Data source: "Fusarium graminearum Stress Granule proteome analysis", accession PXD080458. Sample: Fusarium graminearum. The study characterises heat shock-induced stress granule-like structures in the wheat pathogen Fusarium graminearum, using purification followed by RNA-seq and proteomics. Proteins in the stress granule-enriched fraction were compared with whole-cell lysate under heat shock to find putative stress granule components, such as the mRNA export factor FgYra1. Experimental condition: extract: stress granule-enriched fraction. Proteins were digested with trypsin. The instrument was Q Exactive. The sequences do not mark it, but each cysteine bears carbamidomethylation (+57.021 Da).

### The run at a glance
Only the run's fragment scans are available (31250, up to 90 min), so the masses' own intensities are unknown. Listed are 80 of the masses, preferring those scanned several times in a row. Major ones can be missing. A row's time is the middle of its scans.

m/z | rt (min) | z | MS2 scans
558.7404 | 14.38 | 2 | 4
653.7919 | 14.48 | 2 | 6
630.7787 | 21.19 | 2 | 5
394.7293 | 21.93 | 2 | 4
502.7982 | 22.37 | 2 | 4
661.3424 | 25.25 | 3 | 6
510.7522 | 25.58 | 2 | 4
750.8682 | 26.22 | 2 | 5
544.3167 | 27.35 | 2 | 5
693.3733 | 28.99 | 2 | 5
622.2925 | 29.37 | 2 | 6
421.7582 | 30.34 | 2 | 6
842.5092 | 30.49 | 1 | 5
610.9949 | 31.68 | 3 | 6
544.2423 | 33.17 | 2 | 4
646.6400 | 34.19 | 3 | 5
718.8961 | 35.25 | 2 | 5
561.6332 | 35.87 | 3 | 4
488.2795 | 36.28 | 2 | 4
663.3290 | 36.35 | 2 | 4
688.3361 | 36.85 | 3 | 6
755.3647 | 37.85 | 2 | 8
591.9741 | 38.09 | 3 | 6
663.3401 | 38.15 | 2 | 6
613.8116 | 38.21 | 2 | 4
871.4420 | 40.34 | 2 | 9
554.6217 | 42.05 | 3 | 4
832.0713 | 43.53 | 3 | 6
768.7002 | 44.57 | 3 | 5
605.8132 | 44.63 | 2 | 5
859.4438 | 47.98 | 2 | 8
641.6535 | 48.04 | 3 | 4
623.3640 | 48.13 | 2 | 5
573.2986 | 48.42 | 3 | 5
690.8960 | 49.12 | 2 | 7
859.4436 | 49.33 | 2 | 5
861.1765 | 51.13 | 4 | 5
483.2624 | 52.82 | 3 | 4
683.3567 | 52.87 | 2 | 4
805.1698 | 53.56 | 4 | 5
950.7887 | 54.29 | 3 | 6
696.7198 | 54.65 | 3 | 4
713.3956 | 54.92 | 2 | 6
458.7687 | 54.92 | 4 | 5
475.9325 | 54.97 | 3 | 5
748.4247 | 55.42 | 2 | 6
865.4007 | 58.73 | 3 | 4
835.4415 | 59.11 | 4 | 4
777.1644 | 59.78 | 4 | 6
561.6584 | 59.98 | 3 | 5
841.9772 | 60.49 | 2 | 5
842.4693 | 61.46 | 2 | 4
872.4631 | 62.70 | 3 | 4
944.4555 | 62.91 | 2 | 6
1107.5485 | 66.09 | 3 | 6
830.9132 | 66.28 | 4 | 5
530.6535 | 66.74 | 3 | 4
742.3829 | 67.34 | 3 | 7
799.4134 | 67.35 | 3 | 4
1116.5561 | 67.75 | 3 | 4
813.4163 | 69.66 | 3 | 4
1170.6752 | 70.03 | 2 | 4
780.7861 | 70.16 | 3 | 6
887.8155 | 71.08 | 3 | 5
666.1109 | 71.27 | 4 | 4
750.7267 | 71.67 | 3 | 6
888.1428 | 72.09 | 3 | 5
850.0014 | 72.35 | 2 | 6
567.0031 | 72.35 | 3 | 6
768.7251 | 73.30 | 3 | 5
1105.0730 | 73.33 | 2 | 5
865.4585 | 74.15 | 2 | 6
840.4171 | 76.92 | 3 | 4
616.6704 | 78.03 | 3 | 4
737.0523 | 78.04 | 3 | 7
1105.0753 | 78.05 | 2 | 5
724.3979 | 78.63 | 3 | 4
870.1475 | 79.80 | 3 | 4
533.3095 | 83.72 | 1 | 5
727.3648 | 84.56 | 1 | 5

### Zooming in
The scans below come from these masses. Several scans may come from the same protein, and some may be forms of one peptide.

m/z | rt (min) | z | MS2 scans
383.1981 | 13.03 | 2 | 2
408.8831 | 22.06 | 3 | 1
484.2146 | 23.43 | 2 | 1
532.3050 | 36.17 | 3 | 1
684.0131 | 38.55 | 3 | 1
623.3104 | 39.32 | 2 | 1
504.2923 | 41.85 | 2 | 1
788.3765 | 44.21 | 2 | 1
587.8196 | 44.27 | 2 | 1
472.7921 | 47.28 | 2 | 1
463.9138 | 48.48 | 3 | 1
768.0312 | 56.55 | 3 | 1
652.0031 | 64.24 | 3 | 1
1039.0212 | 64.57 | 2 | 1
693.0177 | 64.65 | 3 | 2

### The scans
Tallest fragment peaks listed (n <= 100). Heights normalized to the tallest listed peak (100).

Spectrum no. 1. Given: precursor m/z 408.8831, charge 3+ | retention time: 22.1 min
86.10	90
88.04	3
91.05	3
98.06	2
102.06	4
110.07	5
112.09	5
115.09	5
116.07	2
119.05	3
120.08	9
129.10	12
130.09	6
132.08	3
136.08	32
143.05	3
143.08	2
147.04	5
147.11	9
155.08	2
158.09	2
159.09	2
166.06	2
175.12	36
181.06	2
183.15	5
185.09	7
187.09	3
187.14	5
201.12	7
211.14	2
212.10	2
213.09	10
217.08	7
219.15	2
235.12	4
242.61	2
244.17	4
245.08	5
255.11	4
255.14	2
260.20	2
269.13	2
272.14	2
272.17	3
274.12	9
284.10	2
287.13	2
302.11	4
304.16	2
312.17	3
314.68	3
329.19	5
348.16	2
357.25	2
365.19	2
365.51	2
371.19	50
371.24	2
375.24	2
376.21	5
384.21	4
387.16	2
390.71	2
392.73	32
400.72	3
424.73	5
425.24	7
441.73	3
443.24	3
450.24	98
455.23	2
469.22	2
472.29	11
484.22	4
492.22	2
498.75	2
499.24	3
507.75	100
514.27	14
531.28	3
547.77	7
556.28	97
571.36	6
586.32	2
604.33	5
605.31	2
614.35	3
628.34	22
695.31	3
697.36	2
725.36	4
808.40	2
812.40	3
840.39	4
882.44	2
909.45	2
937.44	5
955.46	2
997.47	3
Rank 1: LPDDRPNIER, 99%
Source protein: NADH:ubiquinone oxidoreductase intermediate-associated protein 30 domain-containing protein (FUG_LOCUS251708, A0A4E9ECX4, Gibberella zeae)
Peak annotations:
- L/I immonium, 86.10
- D immonium, 88.04
- E immonium, 102.06
- R-NH3 immonium, 112.09
- y1-NH3+, 158.09
- y1+, 175.12
- a2+, 183.15
- internal PD-CO, 185.09
- b2+, 211.14
- internal PN, 212.10
- internal PD, 213.09
- internal DR, 272.14
- y2-NH3+, 287.13
- y2+, 304.16
- y5++, 314.68
- y9+++, 371.19
- y6-NH3++, 384.21
- internal DDR, 387.16
- y6++, 392.73
- y7-NH3++, 441.73
- y7++, 450.24
- internal PDDR, 484.22
- y8-H2O++, 498.75
- y8-NH3++, 499.24
- y8++, 507.75
- y9-NH3++, 547.77
- y9++, 556.28
- y5+, 628.34
- internal PDDRPN, 695.31
- b7+, 808.40
- y7-NH3+, 882.44
- y8-NH3+, 997.47

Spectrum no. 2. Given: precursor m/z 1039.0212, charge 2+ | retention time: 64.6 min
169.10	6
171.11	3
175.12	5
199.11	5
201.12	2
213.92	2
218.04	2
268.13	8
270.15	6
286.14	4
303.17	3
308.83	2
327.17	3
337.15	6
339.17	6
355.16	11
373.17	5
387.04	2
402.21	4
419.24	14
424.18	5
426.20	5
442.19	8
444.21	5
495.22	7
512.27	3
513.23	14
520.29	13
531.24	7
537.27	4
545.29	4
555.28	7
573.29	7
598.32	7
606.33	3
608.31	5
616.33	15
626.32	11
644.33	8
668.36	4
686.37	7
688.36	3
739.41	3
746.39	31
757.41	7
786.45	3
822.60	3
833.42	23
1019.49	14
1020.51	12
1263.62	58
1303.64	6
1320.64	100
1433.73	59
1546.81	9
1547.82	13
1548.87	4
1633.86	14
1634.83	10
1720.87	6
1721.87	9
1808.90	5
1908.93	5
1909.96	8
Rank 1: APTSSSILGPFWSPETPFR, 99%
Source protein: Intradiol ring-cleavage dioxygenases domain-containing protein (FUG_LOCUS211588, A0A2H3GT03, Gibberella zeae)
Peak annotations:
- b2+, 169.10
- internal LG, 171.11
- y1+, 175.12
- internal PT, 199.11
- internal PTS-H2O, 268.13
- b3+, 270.15
- internal PTS, 286.14
- b4-H2O+, 339.17
- internal PTSS, 373.17
- y3-NH3+, 402.21
- y3+, 419.24
- b5-H2O+, 426.20
- b5+, 444.21
- b6-H2O+, 513.23
- y4+, 520.29
- b6+, 531.24
- internal PTSSSI, 573.29
- a7+, 616.33
- b7-H2O+, 626.32
- b7+, 644.33
- b8-H2O+, 739.41
- y6+, 746.39
- b8+, 757.41
- y7+, 833.42
- y8+, 1019.49
- y10+, 1263.62
- y11+, 1320.64
- y12+, 1433.73
- y13+, 1546.81
- y14+, 1633.86
- y15+, 1720.87
- y15+ M+1, 1721.87
- y17+, 1908.93

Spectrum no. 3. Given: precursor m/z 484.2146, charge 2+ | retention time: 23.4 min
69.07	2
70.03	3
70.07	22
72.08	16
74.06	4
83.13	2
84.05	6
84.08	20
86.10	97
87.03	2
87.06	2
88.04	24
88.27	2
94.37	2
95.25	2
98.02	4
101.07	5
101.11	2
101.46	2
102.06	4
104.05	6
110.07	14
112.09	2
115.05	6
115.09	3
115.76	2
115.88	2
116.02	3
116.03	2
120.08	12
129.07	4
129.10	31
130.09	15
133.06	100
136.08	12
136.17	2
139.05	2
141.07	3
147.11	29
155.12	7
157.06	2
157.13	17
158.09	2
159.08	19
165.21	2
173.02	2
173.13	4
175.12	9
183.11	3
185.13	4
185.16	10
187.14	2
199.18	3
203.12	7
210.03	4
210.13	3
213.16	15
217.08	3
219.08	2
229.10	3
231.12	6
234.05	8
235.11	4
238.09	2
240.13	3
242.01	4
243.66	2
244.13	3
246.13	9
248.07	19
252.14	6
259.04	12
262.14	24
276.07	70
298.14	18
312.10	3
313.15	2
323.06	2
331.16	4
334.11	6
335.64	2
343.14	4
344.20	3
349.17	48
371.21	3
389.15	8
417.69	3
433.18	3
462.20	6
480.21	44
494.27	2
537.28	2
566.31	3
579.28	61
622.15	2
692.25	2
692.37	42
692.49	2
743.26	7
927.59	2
Rank 1: DCIVMSDK, 99%
Source protein: NADH:ubiquinone oxidoreductase intermediate-associated protein 30 domain-containing protein (FUG_LOCUS251708, A0A4E9ECX4, Gibberella zeae)
Peak annotations:
- V immonium, 72.08
- K-NH3 immonium, 84.08
- L/I immonium, 86.10
- a1+, 88.04
- K immonium, 101.11
- M immonium, 104.05
- y1-H2O+, 129.10
- y1-NH3+, 130.09
- y1+, 147.11
- internal IV-CO, 185.16
- internal VM-CO, 203.12
- internal IV, 213.16
- internal MS, 219.08
- internal VM, 231.12
- y2-H2O+, 244.13
- a2+, 248.07
- y2+, 262.14
- b2+, 276.07
- y3-H2O+, 331.16
- internal MSD, 334.11
- internal IVM, 344.20
- y3+, 349.17
- b3+, 389.15
- y7-H2O++, 417.69
- internal VMSD, 433.18
- y4-H2O+, 462.20
- y4+, 480.21
- y5+, 579.28
- y6+, 692.37

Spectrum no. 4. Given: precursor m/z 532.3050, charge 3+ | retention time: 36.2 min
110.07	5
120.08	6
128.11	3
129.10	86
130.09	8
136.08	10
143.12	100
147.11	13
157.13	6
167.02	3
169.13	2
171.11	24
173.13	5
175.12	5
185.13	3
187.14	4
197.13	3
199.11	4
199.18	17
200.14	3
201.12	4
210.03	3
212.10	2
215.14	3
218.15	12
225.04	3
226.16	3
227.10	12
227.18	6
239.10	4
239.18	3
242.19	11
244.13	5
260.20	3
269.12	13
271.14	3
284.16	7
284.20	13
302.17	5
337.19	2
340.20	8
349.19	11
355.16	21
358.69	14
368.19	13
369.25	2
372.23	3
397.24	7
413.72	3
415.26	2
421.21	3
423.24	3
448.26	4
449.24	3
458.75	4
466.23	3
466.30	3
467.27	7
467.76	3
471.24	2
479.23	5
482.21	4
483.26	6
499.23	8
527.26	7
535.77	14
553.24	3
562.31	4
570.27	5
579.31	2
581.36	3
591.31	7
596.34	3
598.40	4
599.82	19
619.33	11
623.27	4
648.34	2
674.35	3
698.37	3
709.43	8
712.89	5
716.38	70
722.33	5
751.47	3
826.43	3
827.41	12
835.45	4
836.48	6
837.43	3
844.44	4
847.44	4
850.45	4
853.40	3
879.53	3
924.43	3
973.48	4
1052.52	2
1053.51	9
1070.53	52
Rank 1: GILLKPEQPGNVMAK, 99%
Source protein: Ketoreductase domain-containing protein (MDCFG202_LOCUS97579, A0A4U9EQ14, Gibberella zeae)
Peak annotations:
- y1-H2O+, 129.10
- y1-NH3+, 130.09
- a2+, 143.12
- y1+, 147.11
- b2+, 171.11
- internal PE-CO, 199.11
- internal IL-CO, 199.18
- y2-H2O+, 200.14
- y2-NH3+, 201.12
- y2+, 218.15
- internal KP, 226.16
- internal PE, 227.10
- internal IL, 227.18
- internal LK, 242.19
- internal PGN, 269.12
- internal GNV, 271.14
- b3+, 284.20
- y3+, 349.19
- internal PEQ, 355.16
- y7++, 358.69
- internal PGNV, 368.19
- y4+, 448.26
- internal KPEQ, 483.26
- internal PGNVM, 499.23
- y10-NH3++, 527.26
- y10++, 535.77
- y5+, 562.31
- internal PGNVMA, 570.27
- y11-NH3++, 591.31
- y11++, 599.82
- y6+, 619.33
- y7+, 716.38
- b7+, 751.47
- y8-NH3+, 827.41
- y8+, 844.44
- b8+, 879.53
- y9+, 973.48
- y10-H2O+, 1052.52
- y10-NH3+, 1053.51
- y10+, 1070.53

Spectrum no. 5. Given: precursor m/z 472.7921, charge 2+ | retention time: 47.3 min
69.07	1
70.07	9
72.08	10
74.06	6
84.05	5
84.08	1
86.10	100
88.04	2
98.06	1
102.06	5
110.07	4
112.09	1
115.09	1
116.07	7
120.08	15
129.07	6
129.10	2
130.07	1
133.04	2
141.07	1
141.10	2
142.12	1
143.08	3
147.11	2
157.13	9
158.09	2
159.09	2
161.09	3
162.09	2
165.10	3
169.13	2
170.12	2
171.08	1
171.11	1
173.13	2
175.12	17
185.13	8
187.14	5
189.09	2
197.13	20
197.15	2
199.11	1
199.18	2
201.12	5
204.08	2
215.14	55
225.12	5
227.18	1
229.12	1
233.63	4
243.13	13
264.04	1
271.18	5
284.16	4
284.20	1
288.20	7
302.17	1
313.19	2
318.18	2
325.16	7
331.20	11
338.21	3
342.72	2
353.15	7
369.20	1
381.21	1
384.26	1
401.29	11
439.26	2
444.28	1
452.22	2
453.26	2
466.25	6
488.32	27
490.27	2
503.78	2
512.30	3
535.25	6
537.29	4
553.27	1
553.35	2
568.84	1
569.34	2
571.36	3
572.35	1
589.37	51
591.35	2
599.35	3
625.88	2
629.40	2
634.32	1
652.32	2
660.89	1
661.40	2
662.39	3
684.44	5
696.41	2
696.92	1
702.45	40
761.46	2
Rank 1: EILTSLIR, 99%
Source protein: Intradiol ring-cleavage dioxygenases domain-containing protein (FUG_LOCUS211588, A0A2H3GT03, Gibberella zeae)
Peak annotations:
- T immonium, 74.06
- E-H2O immonium, 84.05
- L/I immonium, 86.10
- a1+, 102.06
- R-NH3 immonium, 112.09
- y1-NH3+, 158.09
- internal TS-CO, 161.09
- internal TS-H2O, 171.08
- internal SL-CO, 173.13
- y1+, 175.12
- internal TS, 189.09
- internal IL-CO, 199.18
- internal SL, 201.12
- a2+, 215.14
- b2-H2O+, 225.12
- internal IL, 227.18
- b2+, 243.13
- y2-NH3+, 271.18
- internal LTS-H2O, 284.16
- y2+, 288.20
- internal LTS, 302.17
- b3-H2O+, 338.21
- y6-H2O++, 342.72
- y3-NH3+, 384.26
- y3+, 401.29
- b4-H2O+, 439.26
- y4+, 488.32
- y5-H2O+, 571.36
- y5-NH3+, 572.35
- y5+, 589.37
- y6-H2O+, 684.44
- y6+, 702.45

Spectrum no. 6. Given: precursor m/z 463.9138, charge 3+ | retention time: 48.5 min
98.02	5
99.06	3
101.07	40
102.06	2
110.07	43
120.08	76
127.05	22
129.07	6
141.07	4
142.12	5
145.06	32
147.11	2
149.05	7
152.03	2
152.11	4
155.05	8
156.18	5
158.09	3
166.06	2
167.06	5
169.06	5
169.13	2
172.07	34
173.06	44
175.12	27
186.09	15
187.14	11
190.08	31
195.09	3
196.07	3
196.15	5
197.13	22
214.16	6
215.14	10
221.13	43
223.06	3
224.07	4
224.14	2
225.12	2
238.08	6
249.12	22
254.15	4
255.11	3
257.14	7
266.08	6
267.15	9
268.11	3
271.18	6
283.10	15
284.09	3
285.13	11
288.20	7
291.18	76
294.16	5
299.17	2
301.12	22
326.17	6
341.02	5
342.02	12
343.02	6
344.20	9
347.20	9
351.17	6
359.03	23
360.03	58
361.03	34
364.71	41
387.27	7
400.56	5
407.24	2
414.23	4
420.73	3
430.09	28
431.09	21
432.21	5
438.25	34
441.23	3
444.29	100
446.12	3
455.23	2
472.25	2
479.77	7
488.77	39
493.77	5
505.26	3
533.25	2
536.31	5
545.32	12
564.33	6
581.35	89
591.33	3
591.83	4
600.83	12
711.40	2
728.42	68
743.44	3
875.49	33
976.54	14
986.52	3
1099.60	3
Rank 1: DGQLTFFHGVIR, 99%
Source protein: Intradiol ring-cleavage dioxygenases domain-containing protein (FUG_LOCUS211588, A0A2H3GT03, Gibberella zeae)
Peak annotations:
- Q immonium, 101.07
- H immonium, 110.07
- F immonium, 120.08
- a2+, 145.06
- b2-H2O+, 155.05
- y1-NH3+, 158.09
- b2+, 173.06
- y1+, 175.12
- internal GQ, 186.09
- internal LT-CO, 187.14
- internal HG, 195.09
- internal LT-H2O, 197.13
- internal LT, 215.14
- internal TF-CO, 221.13
- internal TF, 249.12
- internal FH-CO, 257.14
- y2-NH3+, 271.18
- b3-H2O+, 283.10
- b3-NH3+, 284.09
- internal FH, 285.13
- y2+, 288.20
- y5++, 291.18
- internal HGV, 294.16
- internal GQL, 299.17
- b3+, 301.12
- y6++, 364.71
- y3+, 387.27
- internal HGVI, 407.24
- internal FFH, 432.21
- y7++, 438.25
- internal FHGV, 441.23
- y4+, 444.29
- y8-H2O++, 479.77
- y8++, 488.77
- internal TFFH, 533.25
- y9-H2O++, 536.31
- y9++, 545.32
- y5-NH3+, 564.33
- y5+, 581.35
- y10-NH3++, 600.83
- y6-NH3+, 711.40
- y6+, 728.42
- y7+, 875.49
- y8+, 976.54

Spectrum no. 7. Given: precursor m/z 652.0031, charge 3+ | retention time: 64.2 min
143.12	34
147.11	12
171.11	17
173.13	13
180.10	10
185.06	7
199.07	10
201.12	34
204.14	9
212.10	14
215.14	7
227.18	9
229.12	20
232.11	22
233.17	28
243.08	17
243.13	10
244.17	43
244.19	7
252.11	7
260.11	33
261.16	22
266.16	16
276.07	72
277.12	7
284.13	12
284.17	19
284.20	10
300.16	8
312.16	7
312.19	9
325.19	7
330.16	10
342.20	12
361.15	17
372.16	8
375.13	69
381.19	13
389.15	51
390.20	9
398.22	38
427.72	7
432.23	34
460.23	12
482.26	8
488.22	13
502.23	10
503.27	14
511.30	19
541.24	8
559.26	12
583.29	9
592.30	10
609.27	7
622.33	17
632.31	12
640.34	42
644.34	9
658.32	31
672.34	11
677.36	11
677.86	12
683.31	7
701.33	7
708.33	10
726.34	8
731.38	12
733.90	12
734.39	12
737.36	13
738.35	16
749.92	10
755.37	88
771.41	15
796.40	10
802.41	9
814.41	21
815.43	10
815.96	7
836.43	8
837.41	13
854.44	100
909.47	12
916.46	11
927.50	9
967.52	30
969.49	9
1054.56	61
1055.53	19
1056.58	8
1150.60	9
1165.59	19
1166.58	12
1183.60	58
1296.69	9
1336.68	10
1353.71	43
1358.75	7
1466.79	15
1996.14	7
Rank 1: VCDILGIESLVDEINHK, 99%
Source protein: Intradiol ring-cleavage dioxygenases domain-containing protein (FUG_LOCUS211588, A0A2H3GT03, Gibberella zeae)
Peak annotations:
- internal LG-CO, 143.12
- y1+, 147.11
- internal LG, 171.11
- internal SL-CO, 173.13
- internal SL, 201.12
- internal IE-CO, 215.14
- internal IL, 227.18
- internal DI, 229.12
- a2+, 232.11
- internal IE, 243.13
- internal NH, 252.11
- b2+, 260.11
- y2-H2O+, 266.16
- internal CD, 276.07
- y2+, 284.17
- internal ILG, 284.20
- internal GIE, 300.16
- internal IES-H2O, 312.16
- internal IES, 330.16
- internal DIL, 342.20
- b3+, 375.13
- y3-NH3+, 381.19
- internal CDI, 389.15
- y3+, 398.22
- y7++, 427.72
- a4+, 460.23
- b4+, 488.22
- internal CDIL, 502.23
- y4+, 511.30
- b5-H2O+, 583.29
- y10++, 592.30
- y5-H2O+, 622.33
- y5+, 640.34
- b6+, 658.32
- y12++, 677.36
- y12++ M+1, 677.86
- y13++, 733.90
- y13++ M+1, 734.39
- y6-H2O+, 737.36
- y6-NH3+, 738.35
- y6+, 755.37
- b7+, 771.41
- y7-H2O+, 836.43
- y7-NH3+, 837.41
- y7+, 854.44
- y8+, 967.52
- y9+, 1054.56
- y10-H2O+, 1165.59
- y10-NH3+, 1166.58
- y10+, 1183.60
- y11+, 1296.69
- y12-NH3+, 1336.68
- y12+, 1353.71
- y13+, 1466.79

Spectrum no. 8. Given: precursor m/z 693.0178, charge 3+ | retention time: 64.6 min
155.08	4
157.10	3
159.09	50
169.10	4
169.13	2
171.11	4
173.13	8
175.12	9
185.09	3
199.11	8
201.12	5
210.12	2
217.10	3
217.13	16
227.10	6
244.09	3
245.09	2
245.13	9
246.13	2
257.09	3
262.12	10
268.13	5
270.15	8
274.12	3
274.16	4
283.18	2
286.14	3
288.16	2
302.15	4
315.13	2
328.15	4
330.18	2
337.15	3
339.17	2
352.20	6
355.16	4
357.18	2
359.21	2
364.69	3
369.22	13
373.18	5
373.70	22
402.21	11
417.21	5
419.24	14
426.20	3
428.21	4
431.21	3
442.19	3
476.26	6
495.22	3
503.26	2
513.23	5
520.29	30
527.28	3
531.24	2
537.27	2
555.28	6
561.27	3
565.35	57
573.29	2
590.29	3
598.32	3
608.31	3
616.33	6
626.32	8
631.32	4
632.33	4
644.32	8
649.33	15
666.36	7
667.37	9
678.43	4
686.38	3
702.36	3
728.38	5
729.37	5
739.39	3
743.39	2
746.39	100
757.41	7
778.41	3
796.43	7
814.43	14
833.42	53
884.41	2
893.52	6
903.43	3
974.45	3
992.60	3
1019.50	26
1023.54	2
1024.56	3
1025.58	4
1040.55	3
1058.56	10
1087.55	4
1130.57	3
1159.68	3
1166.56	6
Same neutral mass as scan 2, at another charge and at about the same time. The peaks in common include scan 2's b7+, b8+, y1+, y3+, y4+, y6+, y7+ and y8+.
Rank 1: APTSSSILGPFWSPETPFR, 99%
Source protein: Intradiol ring-cleavage dioxygenases domain-containing protein (FUG_LOCUS211588, A0A2H3GT03, Gibberella zeae)
Peak annotations:
- internal GP, 155.08
- internal SP-CO, 157.10
- W immonium, 159.09
- b2+, 169.10
- internal LG, 171.11
- internal SI-CO, 173.13
- y1+, 175.12
- internal SP, 185.09
- internal PT, 199.11
- internal SI, 201.12
- y3++, 210.12
- internal PF-CO, 217.13
- internal PE, 227.10
- internal PF, 245.13
- internal PTS-H2O, 268.13
- b3+, 270.15
- internal WS, 274.12
- internal PTS, 286.14
- internal SSI, 288.16
- internal GPF, 302.15
- internal PET, 328.15
- b4-H2O+, 339.17
- b4+, 357.18
- y6-H2O++, 364.69
- y6++, 373.70
- y3-NH3+, 402.21
- y7++, 417.21
- y3+, 419.24
- b5-H2O+, 426.20
- internal PFW, 431.21
- y4-NH3+, 503.26
- b6-H2O+, 513.23
- y4+, 520.29
- b6+, 531.24
- internal PTSSSI, 573.29
- a7+, 616.33
- b7-H2O+, 626.32
- y5-H2O+, 631.32
- b7+, 644.32
- y5+, 649.33
- y6-H2O+, 728.38
- y6-NH3+, 729.37
- b8-H2O+, 739.39
- y6+, 746.39
- b8+, 757.41
- b9-H2O+, 796.43
- b9+, 814.43
- y7+, 833.42
- y8+, 1019.50
- b11-H2O+, 1040.55
- b11+, 1058.56
- y9+, 1166.56
Likely also present: FNIDAVNEAIVNTIPVPPR (3+, m/z 693.71): b2+ 262.12, y3+ 369.22, b5+ 561.27, y5+ 565.35, y6+ 678.43, y8+ 893.52, b9+ 974.45, y9+ 992.60

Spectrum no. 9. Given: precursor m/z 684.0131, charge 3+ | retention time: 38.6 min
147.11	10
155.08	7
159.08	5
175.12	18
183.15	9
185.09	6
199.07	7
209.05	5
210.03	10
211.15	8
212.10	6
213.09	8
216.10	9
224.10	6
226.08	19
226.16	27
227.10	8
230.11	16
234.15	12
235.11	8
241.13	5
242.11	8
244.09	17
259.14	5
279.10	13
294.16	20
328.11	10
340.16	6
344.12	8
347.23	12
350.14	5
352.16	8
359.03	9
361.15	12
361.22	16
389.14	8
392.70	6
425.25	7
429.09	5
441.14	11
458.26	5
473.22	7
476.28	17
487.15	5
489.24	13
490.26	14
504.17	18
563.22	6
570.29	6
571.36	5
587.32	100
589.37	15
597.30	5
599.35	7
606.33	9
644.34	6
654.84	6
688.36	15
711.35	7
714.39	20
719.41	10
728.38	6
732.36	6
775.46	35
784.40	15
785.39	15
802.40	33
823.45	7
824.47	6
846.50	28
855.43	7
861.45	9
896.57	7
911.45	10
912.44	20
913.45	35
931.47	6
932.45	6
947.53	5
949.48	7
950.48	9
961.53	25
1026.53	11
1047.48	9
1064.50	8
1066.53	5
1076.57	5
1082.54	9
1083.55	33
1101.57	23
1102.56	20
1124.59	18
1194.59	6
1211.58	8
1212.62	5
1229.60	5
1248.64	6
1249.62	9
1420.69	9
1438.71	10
Rank 1: GTTQPKPLYDFNTPESVR, 99%
Source protein: NADH:ubiquinone oxidoreductase intermediate-associated protein 30 domain-containing protein (FUG_LOCUS251708, A0A4E9ECX4, Gibberella zeae)
Peak annotations:
- b2+, 159.08
- y1+, 175.12
- b3-H2O+, 242.11
- y5++, 294.16
- y3+, 361.22
- y7-H2O++, 392.70
- internal PLYD, 489.24
- y4+, 490.26
- y5-NH3+, 570.29
- y5+, 587.32
- internal PKPLY, 599.35
- y6+, 688.36
- internal PKPLYD, 714.39
- b13++, 732.36
- y7-H2O+, 784.40
- y7-NH3+, 785.39
- y7+, 802.40
- y8-H2O+, 931.47
- y8-NH3+, 932.45
- y8+, 949.48
- y9-NH3+, 1047.48
- y9+, 1064.50
- b10-H2O+, 1083.55
- b10+, 1101.57
- b11+, 1248.64
- y12-NH3+, 1420.69

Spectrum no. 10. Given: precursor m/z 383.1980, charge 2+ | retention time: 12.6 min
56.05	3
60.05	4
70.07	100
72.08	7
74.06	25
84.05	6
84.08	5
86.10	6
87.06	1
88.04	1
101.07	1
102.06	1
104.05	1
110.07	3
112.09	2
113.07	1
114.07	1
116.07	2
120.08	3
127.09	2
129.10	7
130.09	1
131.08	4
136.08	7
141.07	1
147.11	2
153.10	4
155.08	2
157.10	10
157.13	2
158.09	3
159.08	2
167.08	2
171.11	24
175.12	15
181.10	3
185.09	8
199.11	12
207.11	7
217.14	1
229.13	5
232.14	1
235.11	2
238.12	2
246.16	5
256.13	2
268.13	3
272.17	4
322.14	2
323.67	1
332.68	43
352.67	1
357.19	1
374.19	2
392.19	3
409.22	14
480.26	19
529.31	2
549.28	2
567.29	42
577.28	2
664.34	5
Rank 1: TPSAYAR, 99%
Source protein: NADH:ubiquinone oxidoreductase intermediate-associated protein 30 domain-containing protein (FUG_LOCUS251708, A0A4E9ECX4, Gibberella zeae)
Peak annotations:
- S immonium, 60.05
- P immonium, 70.07
- a1+, 74.06
- R-NH3 immonium, 112.09
- internal SA-CO, 131.08
- Y immonium, 136.08
- internal SA-H2O, 141.07
- internal PS-CO, 157.10
- y1-NH3+, 158.09
- internal SA, 159.08
- internal PS-H2O, 167.08
- a2+, 171.11
- y1+, 175.12
- b2-H2O+, 181.10
- internal PS, 185.09
- b2+, 199.11
- internal AY-CO, 207.11
- y2-NH3+, 229.13
- internal AY, 235.11
- internal PSA-H2O, 238.12
- y2+, 246.16
- internal PSA, 256.13
- b3-H2O+, 268.13
- internal SAY, 322.14
- y6-H2O++, 323.67
- y6++, 332.68
- p-H2O++, 374.19
- y3-NH3+, 392.19
- y3+, 409.22
- y4+, 480.26
- y5-H2O+, 549.28
- y5+, 567.29
- y6+, 664.34

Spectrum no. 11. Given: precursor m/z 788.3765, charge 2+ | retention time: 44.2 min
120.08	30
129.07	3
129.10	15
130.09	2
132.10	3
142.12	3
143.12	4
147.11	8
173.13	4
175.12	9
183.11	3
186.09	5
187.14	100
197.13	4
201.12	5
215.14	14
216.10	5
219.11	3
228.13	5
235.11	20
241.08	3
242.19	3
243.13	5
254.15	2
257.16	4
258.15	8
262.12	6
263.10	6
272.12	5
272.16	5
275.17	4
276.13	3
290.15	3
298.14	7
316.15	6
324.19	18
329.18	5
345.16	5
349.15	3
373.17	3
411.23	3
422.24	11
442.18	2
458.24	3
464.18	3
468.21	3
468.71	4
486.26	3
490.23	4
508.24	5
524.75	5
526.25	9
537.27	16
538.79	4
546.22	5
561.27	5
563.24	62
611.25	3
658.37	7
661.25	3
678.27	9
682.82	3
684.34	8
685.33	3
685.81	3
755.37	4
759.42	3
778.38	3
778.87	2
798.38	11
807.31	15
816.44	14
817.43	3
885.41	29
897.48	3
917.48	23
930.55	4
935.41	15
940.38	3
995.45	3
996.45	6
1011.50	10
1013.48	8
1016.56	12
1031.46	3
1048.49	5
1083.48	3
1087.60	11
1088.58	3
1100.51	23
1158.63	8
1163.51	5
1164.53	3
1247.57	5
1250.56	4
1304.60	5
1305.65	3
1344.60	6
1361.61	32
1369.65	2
Rank 1: TIGGFSQSNFDFQK, 99%
Source protein: NADH:ubiquinone oxidoreductase intermediate-associated protein 30 domain-containing protein (FUG_LOCUS251708, A0A4E9ECX4, Gibberella zeae)
Peak annotations:
- F immonium, 120.08
- y1-H2O+, 129.10
- y1-NH3+, 130.09
- y1+, 147.11
- a2+, 187.14
- b2-H2O+, 197.13
- b2+, 215.14
- internal SQ, 216.10
- internal IGG, 228.13
- internal FS, 235.11
- b3-H2O+, 254.15
- y2-H2O+, 257.16
- y2-NH3+, 258.15
- internal NF, 262.12
- internal FD, 263.10
- b3+, 272.16
- y2+, 275.17
- internal FQ, 276.13
- b4+, 329.18
- internal SNF, 349.15
- y3+, 422.24
- b5-H2O+, 458.24
- internal SNFD, 464.18
- y4+, 537.27
- y5+, 684.34
- b8+, 778.38
- y6+, 798.38
- y7+, 885.41
- y8-H2O+, 995.45
- y8-NH3+, 996.45
- y8+, 1013.48
- y9-NH3+, 1083.48
- y9+, 1100.51
- y10+, 1247.57
- y11+, 1304.60
- y12-NH3+, 1344.60
- y12+, 1361.61

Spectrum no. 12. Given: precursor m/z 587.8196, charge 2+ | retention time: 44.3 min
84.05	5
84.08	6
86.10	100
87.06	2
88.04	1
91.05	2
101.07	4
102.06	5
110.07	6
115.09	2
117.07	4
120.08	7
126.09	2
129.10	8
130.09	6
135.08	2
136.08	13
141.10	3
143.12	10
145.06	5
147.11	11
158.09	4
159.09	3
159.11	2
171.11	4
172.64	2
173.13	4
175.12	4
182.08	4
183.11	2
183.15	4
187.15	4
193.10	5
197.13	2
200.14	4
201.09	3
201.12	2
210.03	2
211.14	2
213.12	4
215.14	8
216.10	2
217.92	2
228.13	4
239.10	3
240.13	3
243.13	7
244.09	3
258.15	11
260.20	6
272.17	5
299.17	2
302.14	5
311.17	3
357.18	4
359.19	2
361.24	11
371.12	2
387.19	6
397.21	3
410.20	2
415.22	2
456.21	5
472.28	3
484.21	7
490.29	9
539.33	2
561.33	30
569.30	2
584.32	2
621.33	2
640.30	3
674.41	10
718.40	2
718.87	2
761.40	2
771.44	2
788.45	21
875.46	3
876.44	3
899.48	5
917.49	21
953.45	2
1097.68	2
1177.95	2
Rank 1: SGLENIAETLK, 99%
Source protein: poly(A)-specific ribonuclease (FUG_LOCUS459893, A0A2H3HTJ3, Gibberella zeae)
Peak annotations:
- E-H2O immonium, 84.05
- K-NH3 immonium, 84.08
- L/I immonium, 86.10
- N immonium, 87.06
- E immonium, 102.06
- a2+, 117.07
- y1-H2O+, 129.10
- y1-NH3+, 130.09
- internal GL-CO, 143.12
- b2+, 145.06
- y1+, 147.11
- internal GL, 171.11
- internal TL-CO, 187.15
- internal TL-H2O, 197.13
- internal NI-CO, 200.14
- internal AE, 201.09
- internal TL, 215.14
- internal EN-CO, 216.10
- internal NI, 228.13
- b3-H2O+, 240.13
- internal LE, 243.13
- internal EN, 244.09
- b3+, 258.15
- y2+, 260.20
- internal NIA, 299.17
- internal AET, 302.14
- internal LEN, 357.18
- a4+, 359.19
- y3+, 361.24
- b4+, 387.19
- internal IAET, 415.22
- y4-H2O+, 472.28
- b5-NH3+, 484.21
- y4+, 490.29
- y5+, 561.33
- y6+, 674.41
- y7+, 788.45
- y8-H2O+, 899.48
- y8+, 917.49

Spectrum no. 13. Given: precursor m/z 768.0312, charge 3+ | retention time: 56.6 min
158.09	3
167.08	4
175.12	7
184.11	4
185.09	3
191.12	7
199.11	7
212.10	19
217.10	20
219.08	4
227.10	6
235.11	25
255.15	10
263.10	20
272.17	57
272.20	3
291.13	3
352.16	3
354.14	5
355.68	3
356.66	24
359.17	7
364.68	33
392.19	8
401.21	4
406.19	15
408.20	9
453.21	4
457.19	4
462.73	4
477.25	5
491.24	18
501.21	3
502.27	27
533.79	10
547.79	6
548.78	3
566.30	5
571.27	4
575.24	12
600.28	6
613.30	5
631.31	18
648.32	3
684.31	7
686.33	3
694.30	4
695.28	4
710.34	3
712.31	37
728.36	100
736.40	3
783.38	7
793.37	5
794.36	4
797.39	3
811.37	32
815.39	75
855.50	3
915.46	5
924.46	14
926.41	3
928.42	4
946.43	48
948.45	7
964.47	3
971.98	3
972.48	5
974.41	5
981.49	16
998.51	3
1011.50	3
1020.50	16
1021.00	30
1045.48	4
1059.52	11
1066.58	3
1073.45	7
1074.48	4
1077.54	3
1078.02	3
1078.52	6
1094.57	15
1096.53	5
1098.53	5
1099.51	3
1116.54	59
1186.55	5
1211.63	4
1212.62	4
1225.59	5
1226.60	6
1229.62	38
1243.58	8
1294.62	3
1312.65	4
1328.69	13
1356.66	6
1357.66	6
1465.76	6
Rank 1: FDPNFTDHVIGLMSPETEPR, 99%
Source protein: Intradiol ring-cleavage dioxygenases domain-containing protein (FUG_LOCUS211588, A0A2H3GT03, Gibberella zeae)
Peak annotations:
- y1-NH3+, 158.09
- internal SP-H2O, 167.08
- y1+, 175.12
- internal PN-CO, 184.11
- internal SP, 185.09
- internal PE-CO, 199.11
- internal PN, 212.10
- internal MS, 219.08
- internal PE, 227.10
- a2+, 235.11
- y2-NH3+, 255.15
- b2+, 263.10
- y2+, 272.17
- internal DHV, 352.16
- internal TDH, 354.14
- y6-H2O++, 355.68
- internal PNF, 359.17
- y6++, 364.68
- y3+, 401.21
- y7++, 408.20
- internal TDHV, 453.21
- internal PETE, 457.19
- internal FTDH, 501.21
- y4+, 502.27
- internal PNFTD, 575.24
- y5-H2O+, 613.30
- y5+, 631.31
- y17+++, 648.32
- y6-H2O+, 710.34
- internal PNFTDH, 712.31
- y6+, 728.36
- y7+, 815.39
- y8-H2O+, 928.42
- y8+, 946.43
- y17++, 971.98
- y17++ M+1, 972.48
- b8+, 974.41
- y18-H2O++, 1011.50
- y18++, 1020.50
- y18++ M+1, 1021.00
- y9+, 1059.52
- y19++, 1078.02
- y19++ M+1, 1078.52
- y10-H2O+, 1098.53
- y10-NH3+, 1099.51
- y10+, 1116.54
- b10+, 1186.55
- y11+, 1229.62
- b11+, 1243.58
- y12+, 1328.69
- b12+, 1356.66
- b12+ M+1, 1357.66
- y13+, 1465.76

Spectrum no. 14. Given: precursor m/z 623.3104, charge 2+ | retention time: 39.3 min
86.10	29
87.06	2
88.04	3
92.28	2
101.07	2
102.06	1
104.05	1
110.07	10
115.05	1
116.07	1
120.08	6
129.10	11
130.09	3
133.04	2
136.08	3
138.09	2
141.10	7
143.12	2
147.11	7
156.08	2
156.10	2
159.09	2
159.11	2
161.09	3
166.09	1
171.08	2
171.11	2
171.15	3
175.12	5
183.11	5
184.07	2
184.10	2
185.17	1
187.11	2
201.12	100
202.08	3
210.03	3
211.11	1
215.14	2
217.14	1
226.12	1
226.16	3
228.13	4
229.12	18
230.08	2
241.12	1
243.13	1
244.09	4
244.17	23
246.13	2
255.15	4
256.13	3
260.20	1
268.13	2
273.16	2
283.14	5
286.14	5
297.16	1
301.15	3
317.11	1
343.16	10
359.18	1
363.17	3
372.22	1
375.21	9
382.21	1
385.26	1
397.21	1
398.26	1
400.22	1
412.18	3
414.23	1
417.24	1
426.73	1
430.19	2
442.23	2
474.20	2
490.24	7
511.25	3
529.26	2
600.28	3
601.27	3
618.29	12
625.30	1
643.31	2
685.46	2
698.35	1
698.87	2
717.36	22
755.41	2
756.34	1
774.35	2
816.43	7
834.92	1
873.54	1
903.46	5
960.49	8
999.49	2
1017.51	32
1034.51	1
Rank 1: DLGGSVVQDMPK, 99%
Source protein: Intradiol ring-cleavage dioxygenases domain-containing protein (FUG_LOCUS211588, A0A2H3GT03, Gibberella zeae)
Peak annotations:
- L/I immonium, 86.10
- internal GG-CO, 87.06
- a1+, 88.04
- Q immonium, 101.07
- M immonium, 104.05
- internal GG, 115.05
- y1-H2O+, 129.10
- y1-NH3+, 130.09
- internal LG-CO, 143.12
- y1+, 147.11
- internal SV-CO, 159.11
- internal LG, 171.11
- internal GGS-H2O, 184.07
- internal SV, 187.11
- a2+, 201.12
- internal GGS, 202.08
- b2-H2O+, 211.11
- y2-H2O+, 226.16
- internal VQ, 228.13
- b2+, 229.12
- internal QD, 244.09
- y2+, 244.17
- b3-H2O+, 268.13
- b3+, 286.14
- internal GGSV, 301.15
- b4+, 343.16
- y6++, 359.18
- y3+, 375.21
- b5-H2O+, 412.18
- internal SVVQ, 414.23
- b5+, 430.19
- internal VVQD, 442.23
- internal VQDM, 474.20
- y4+, 490.24
- b6-H2O+, 511.25
- b6+, 529.26
- y5-H2O+, 600.28
- y5-NH3+, 601.27
- y5+, 618.29
- y6+, 717.36
- y7+, 816.43
- y8+, 903.46
- y9+, 960.49
- y10-H2O+, 999.49
- y10+, 1017.51

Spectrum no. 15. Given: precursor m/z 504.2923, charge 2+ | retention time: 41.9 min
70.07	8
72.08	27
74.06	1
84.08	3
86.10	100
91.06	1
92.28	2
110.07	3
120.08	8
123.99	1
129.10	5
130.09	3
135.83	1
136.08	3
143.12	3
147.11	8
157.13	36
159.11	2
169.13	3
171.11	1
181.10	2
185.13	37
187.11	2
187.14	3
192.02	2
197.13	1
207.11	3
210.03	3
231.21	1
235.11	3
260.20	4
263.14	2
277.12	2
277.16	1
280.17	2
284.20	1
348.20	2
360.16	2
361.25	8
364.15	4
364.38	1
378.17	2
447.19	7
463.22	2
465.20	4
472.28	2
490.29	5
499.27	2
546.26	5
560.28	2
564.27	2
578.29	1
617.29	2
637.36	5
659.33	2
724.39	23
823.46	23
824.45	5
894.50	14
Rank 1: IAVSFETIK, 99%
Source protein: NADH:ubiquinone oxidoreductase intermediate-associated protein 30 domain-containing protein (FUG_LOCUS251708, A0A4E9ECX4, Gibberella zeae)
Peak annotations:
- V immonium, 72.08
- T immonium, 74.06
- K-NH3 immonium, 84.08
- L/I immonium, 86.10
- F immonium, 120.08
- y1-H2O+, 129.10
- y1-NH3+, 130.09
- internal AV-CO, 143.12
- y1+, 147.11
- a2+, 157.13
- internal VS-CO, 159.11
- internal AV, 171.11
- b2+, 185.13
- internal VS, 187.11
- internal SF-CO, 207.11
- internal SF, 235.11
- y2+, 260.20
- internal FE, 277.12
- b3+, 284.20
- internal FET-H2O, 360.16
- y3+, 361.25
- internal SFE, 364.15
- internal FET, 378.17
- internal VSFE, 463.22
- internal SFET, 465.20
- y4-H2O+, 472.28
- y4+, 490.29
- y5+, 637.36
- y6+, 724.39
- y7+, 823.46
- y8+, 894.50

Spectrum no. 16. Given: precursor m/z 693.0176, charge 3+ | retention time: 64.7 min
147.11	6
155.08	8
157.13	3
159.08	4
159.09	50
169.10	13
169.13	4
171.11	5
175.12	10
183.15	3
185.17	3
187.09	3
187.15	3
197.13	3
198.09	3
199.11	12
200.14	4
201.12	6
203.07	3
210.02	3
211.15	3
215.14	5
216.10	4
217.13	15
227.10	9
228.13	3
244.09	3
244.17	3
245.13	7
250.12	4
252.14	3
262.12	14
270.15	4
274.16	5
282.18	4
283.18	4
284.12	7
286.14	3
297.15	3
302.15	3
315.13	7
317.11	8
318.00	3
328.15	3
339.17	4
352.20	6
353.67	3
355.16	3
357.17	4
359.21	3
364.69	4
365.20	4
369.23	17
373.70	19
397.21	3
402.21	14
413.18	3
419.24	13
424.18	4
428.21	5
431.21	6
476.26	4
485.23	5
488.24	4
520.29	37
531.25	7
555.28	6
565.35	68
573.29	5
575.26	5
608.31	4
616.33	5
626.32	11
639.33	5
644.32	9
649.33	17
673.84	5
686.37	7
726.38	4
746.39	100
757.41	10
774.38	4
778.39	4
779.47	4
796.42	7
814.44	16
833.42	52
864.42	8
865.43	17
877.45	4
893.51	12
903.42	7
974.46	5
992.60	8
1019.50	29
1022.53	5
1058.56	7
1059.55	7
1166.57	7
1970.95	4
Same precursor as scan 8 and at about the same time. Recurring here: scan 8's y3+, y4+, y5+, y6+, y6++, y7+, y8+ and y9+.
Rank 1: APTSSSILGPFWSPETPFR, 99%
Source protein: Intradiol ring-cleavage dioxygenases domain-containing protein (FUG_LOCUS211588, A0A2H3GT03, Gibberella zeae)
Peak annotations:
- internal GP, 155.08
- W immonium, 159.09
- b2+, 169.10
- internal LG, 171.11
- y1+, 175.12
- internal PT, 199.11
- internal SI, 201.12
- internal PF-CO, 217.13
- internal PE, 227.10
- internal PF, 245.13
- b3-H2O+, 252.14
- b3+, 270.15
- internal PTS, 286.14
- internal GPF, 302.15
- internal PET, 328.15
- b4-H2O+, 339.17
- b4+, 357.17
- y6-H2O++, 364.69
- y6++, 373.70
- y3-NH3+, 402.21
- y3+, 419.24
- y4+, 520.29
- b6+, 531.25
- internal PTSSSI, 573.29
- b7-H2O+, 626.32
- b7+, 644.32
- y5+, 649.33
- y6+, 746.39
- b8+, 757.41
- b9-H2O+, 796.42
- b9+, 814.44
- y7+, 833.42
- y8+, 1019.50
- b11+, 1058.56
- y9+, 1166.57
Likely also present: FNIDAVNEAIVNTIPVPPR (3+, m/z 693.71): b2+ 262.12, y3+ 369.23, y5+ 565.35, b7+ 774.38, b8+ 903.42, b9+ 974.46, y9+ 992.60

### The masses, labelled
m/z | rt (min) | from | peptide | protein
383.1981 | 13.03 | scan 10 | TPSAYAR | NADH:ubiquinone oxidoreductase intermediate-associated protein 30 domain-containing protein (A0A4E9ECX4)
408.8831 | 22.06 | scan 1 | LPDDRPNIER | NADH:ubiquinone oxidoreductase intermediate-associated protein 30 domain-containing protein (A0A4E9ECX4)
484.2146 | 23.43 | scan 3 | DCIVMSDK | NADH:ubiquinone oxidoreductase intermediate-associated protein 30 domain-containing protein (A0A4E9ECX4)
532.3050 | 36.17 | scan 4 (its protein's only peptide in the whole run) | GILLKPEQPGNVMAK | Ketoreductase domain-containing protein (A0A4U9EQ14) (rests on one peptide)
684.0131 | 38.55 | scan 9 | GTTQPKPLYDFNTPESVR | NADH:ubiquinone oxidoreductase intermediate-associated protein 30 domain-containing protein (A0A4E9ECX4)
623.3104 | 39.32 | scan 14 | DLGGSVVQDMPK | Intradiol ring-cleavage dioxygenases domain-containing protein (A0A2H3GT03)
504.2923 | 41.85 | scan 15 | IAVSFETIK | NADH:ubiquinone oxidoreductase intermediate-associated protein 30 domain-containing protein (A0A4E9ECX4)
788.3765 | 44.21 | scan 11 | TIGGFSQSNFDFQK | NADH:ubiquinone oxidoreductase intermediate-associated protein 30 domain-containing protein (A0A4E9ECX4)
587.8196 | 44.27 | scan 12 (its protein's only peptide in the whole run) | SGLENIAETLK | poly(A)-specific ribonuclease (A0A2H3HTJ3) (rests on one peptide)
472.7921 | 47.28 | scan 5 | EILTSLIR | Intradiol ring-cleavage dioxygenases domain-containing protein (A0A2H3GT03)
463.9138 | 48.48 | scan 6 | DGQLTFFHGVIR | Intradiol ring-cleavage dioxygenases domain-containing protein (A0A2H3GT03)
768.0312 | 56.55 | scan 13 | FDPNFTDHVIGLMSPETEPR | Intradiol ring-cleavage dioxygenases domain-containing protein (A0A2H3GT03)
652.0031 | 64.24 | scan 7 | VCDILGIESLVDEINHK | Intradiol ring-cleavage dioxygenases domain-containing protein (A0A2H3GT03)
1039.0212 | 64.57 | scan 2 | APTSSSILGPFWSPETPFR | Intradiol ring-cleavage dioxygenases domain-containing protein (A0A2H3GT03)
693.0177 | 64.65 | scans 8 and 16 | APTSSSILGPFWSPETPFR | Intradiol ring-cleavage dioxygenases domain-containing protein (A0A2H3GT03)

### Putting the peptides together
- Scans 1, 3, 9, 10, 11 and 15: 6 peptides of NADH:ubiquinone oxidoreductase intermediate-associated protein 30 domain-containing protein (FUG_LOCUS251708, A0A4E9ECX4, Gibberella zeae). These scans cover residues 26-74, 84-90 and 99-108 of its 263 residues.
- Scans 2, 5, 6, 7, 8, 13, 14 and 16: 6 peptides of Intradiol ring-cleavage dioxygenases domain-containing protein (FUG_LOCUS211588, A0A2H3GT03, Gibberella zeae). These scans cover residues 17-36, 39-46, 86-102 and 110-152 of its 317 residues.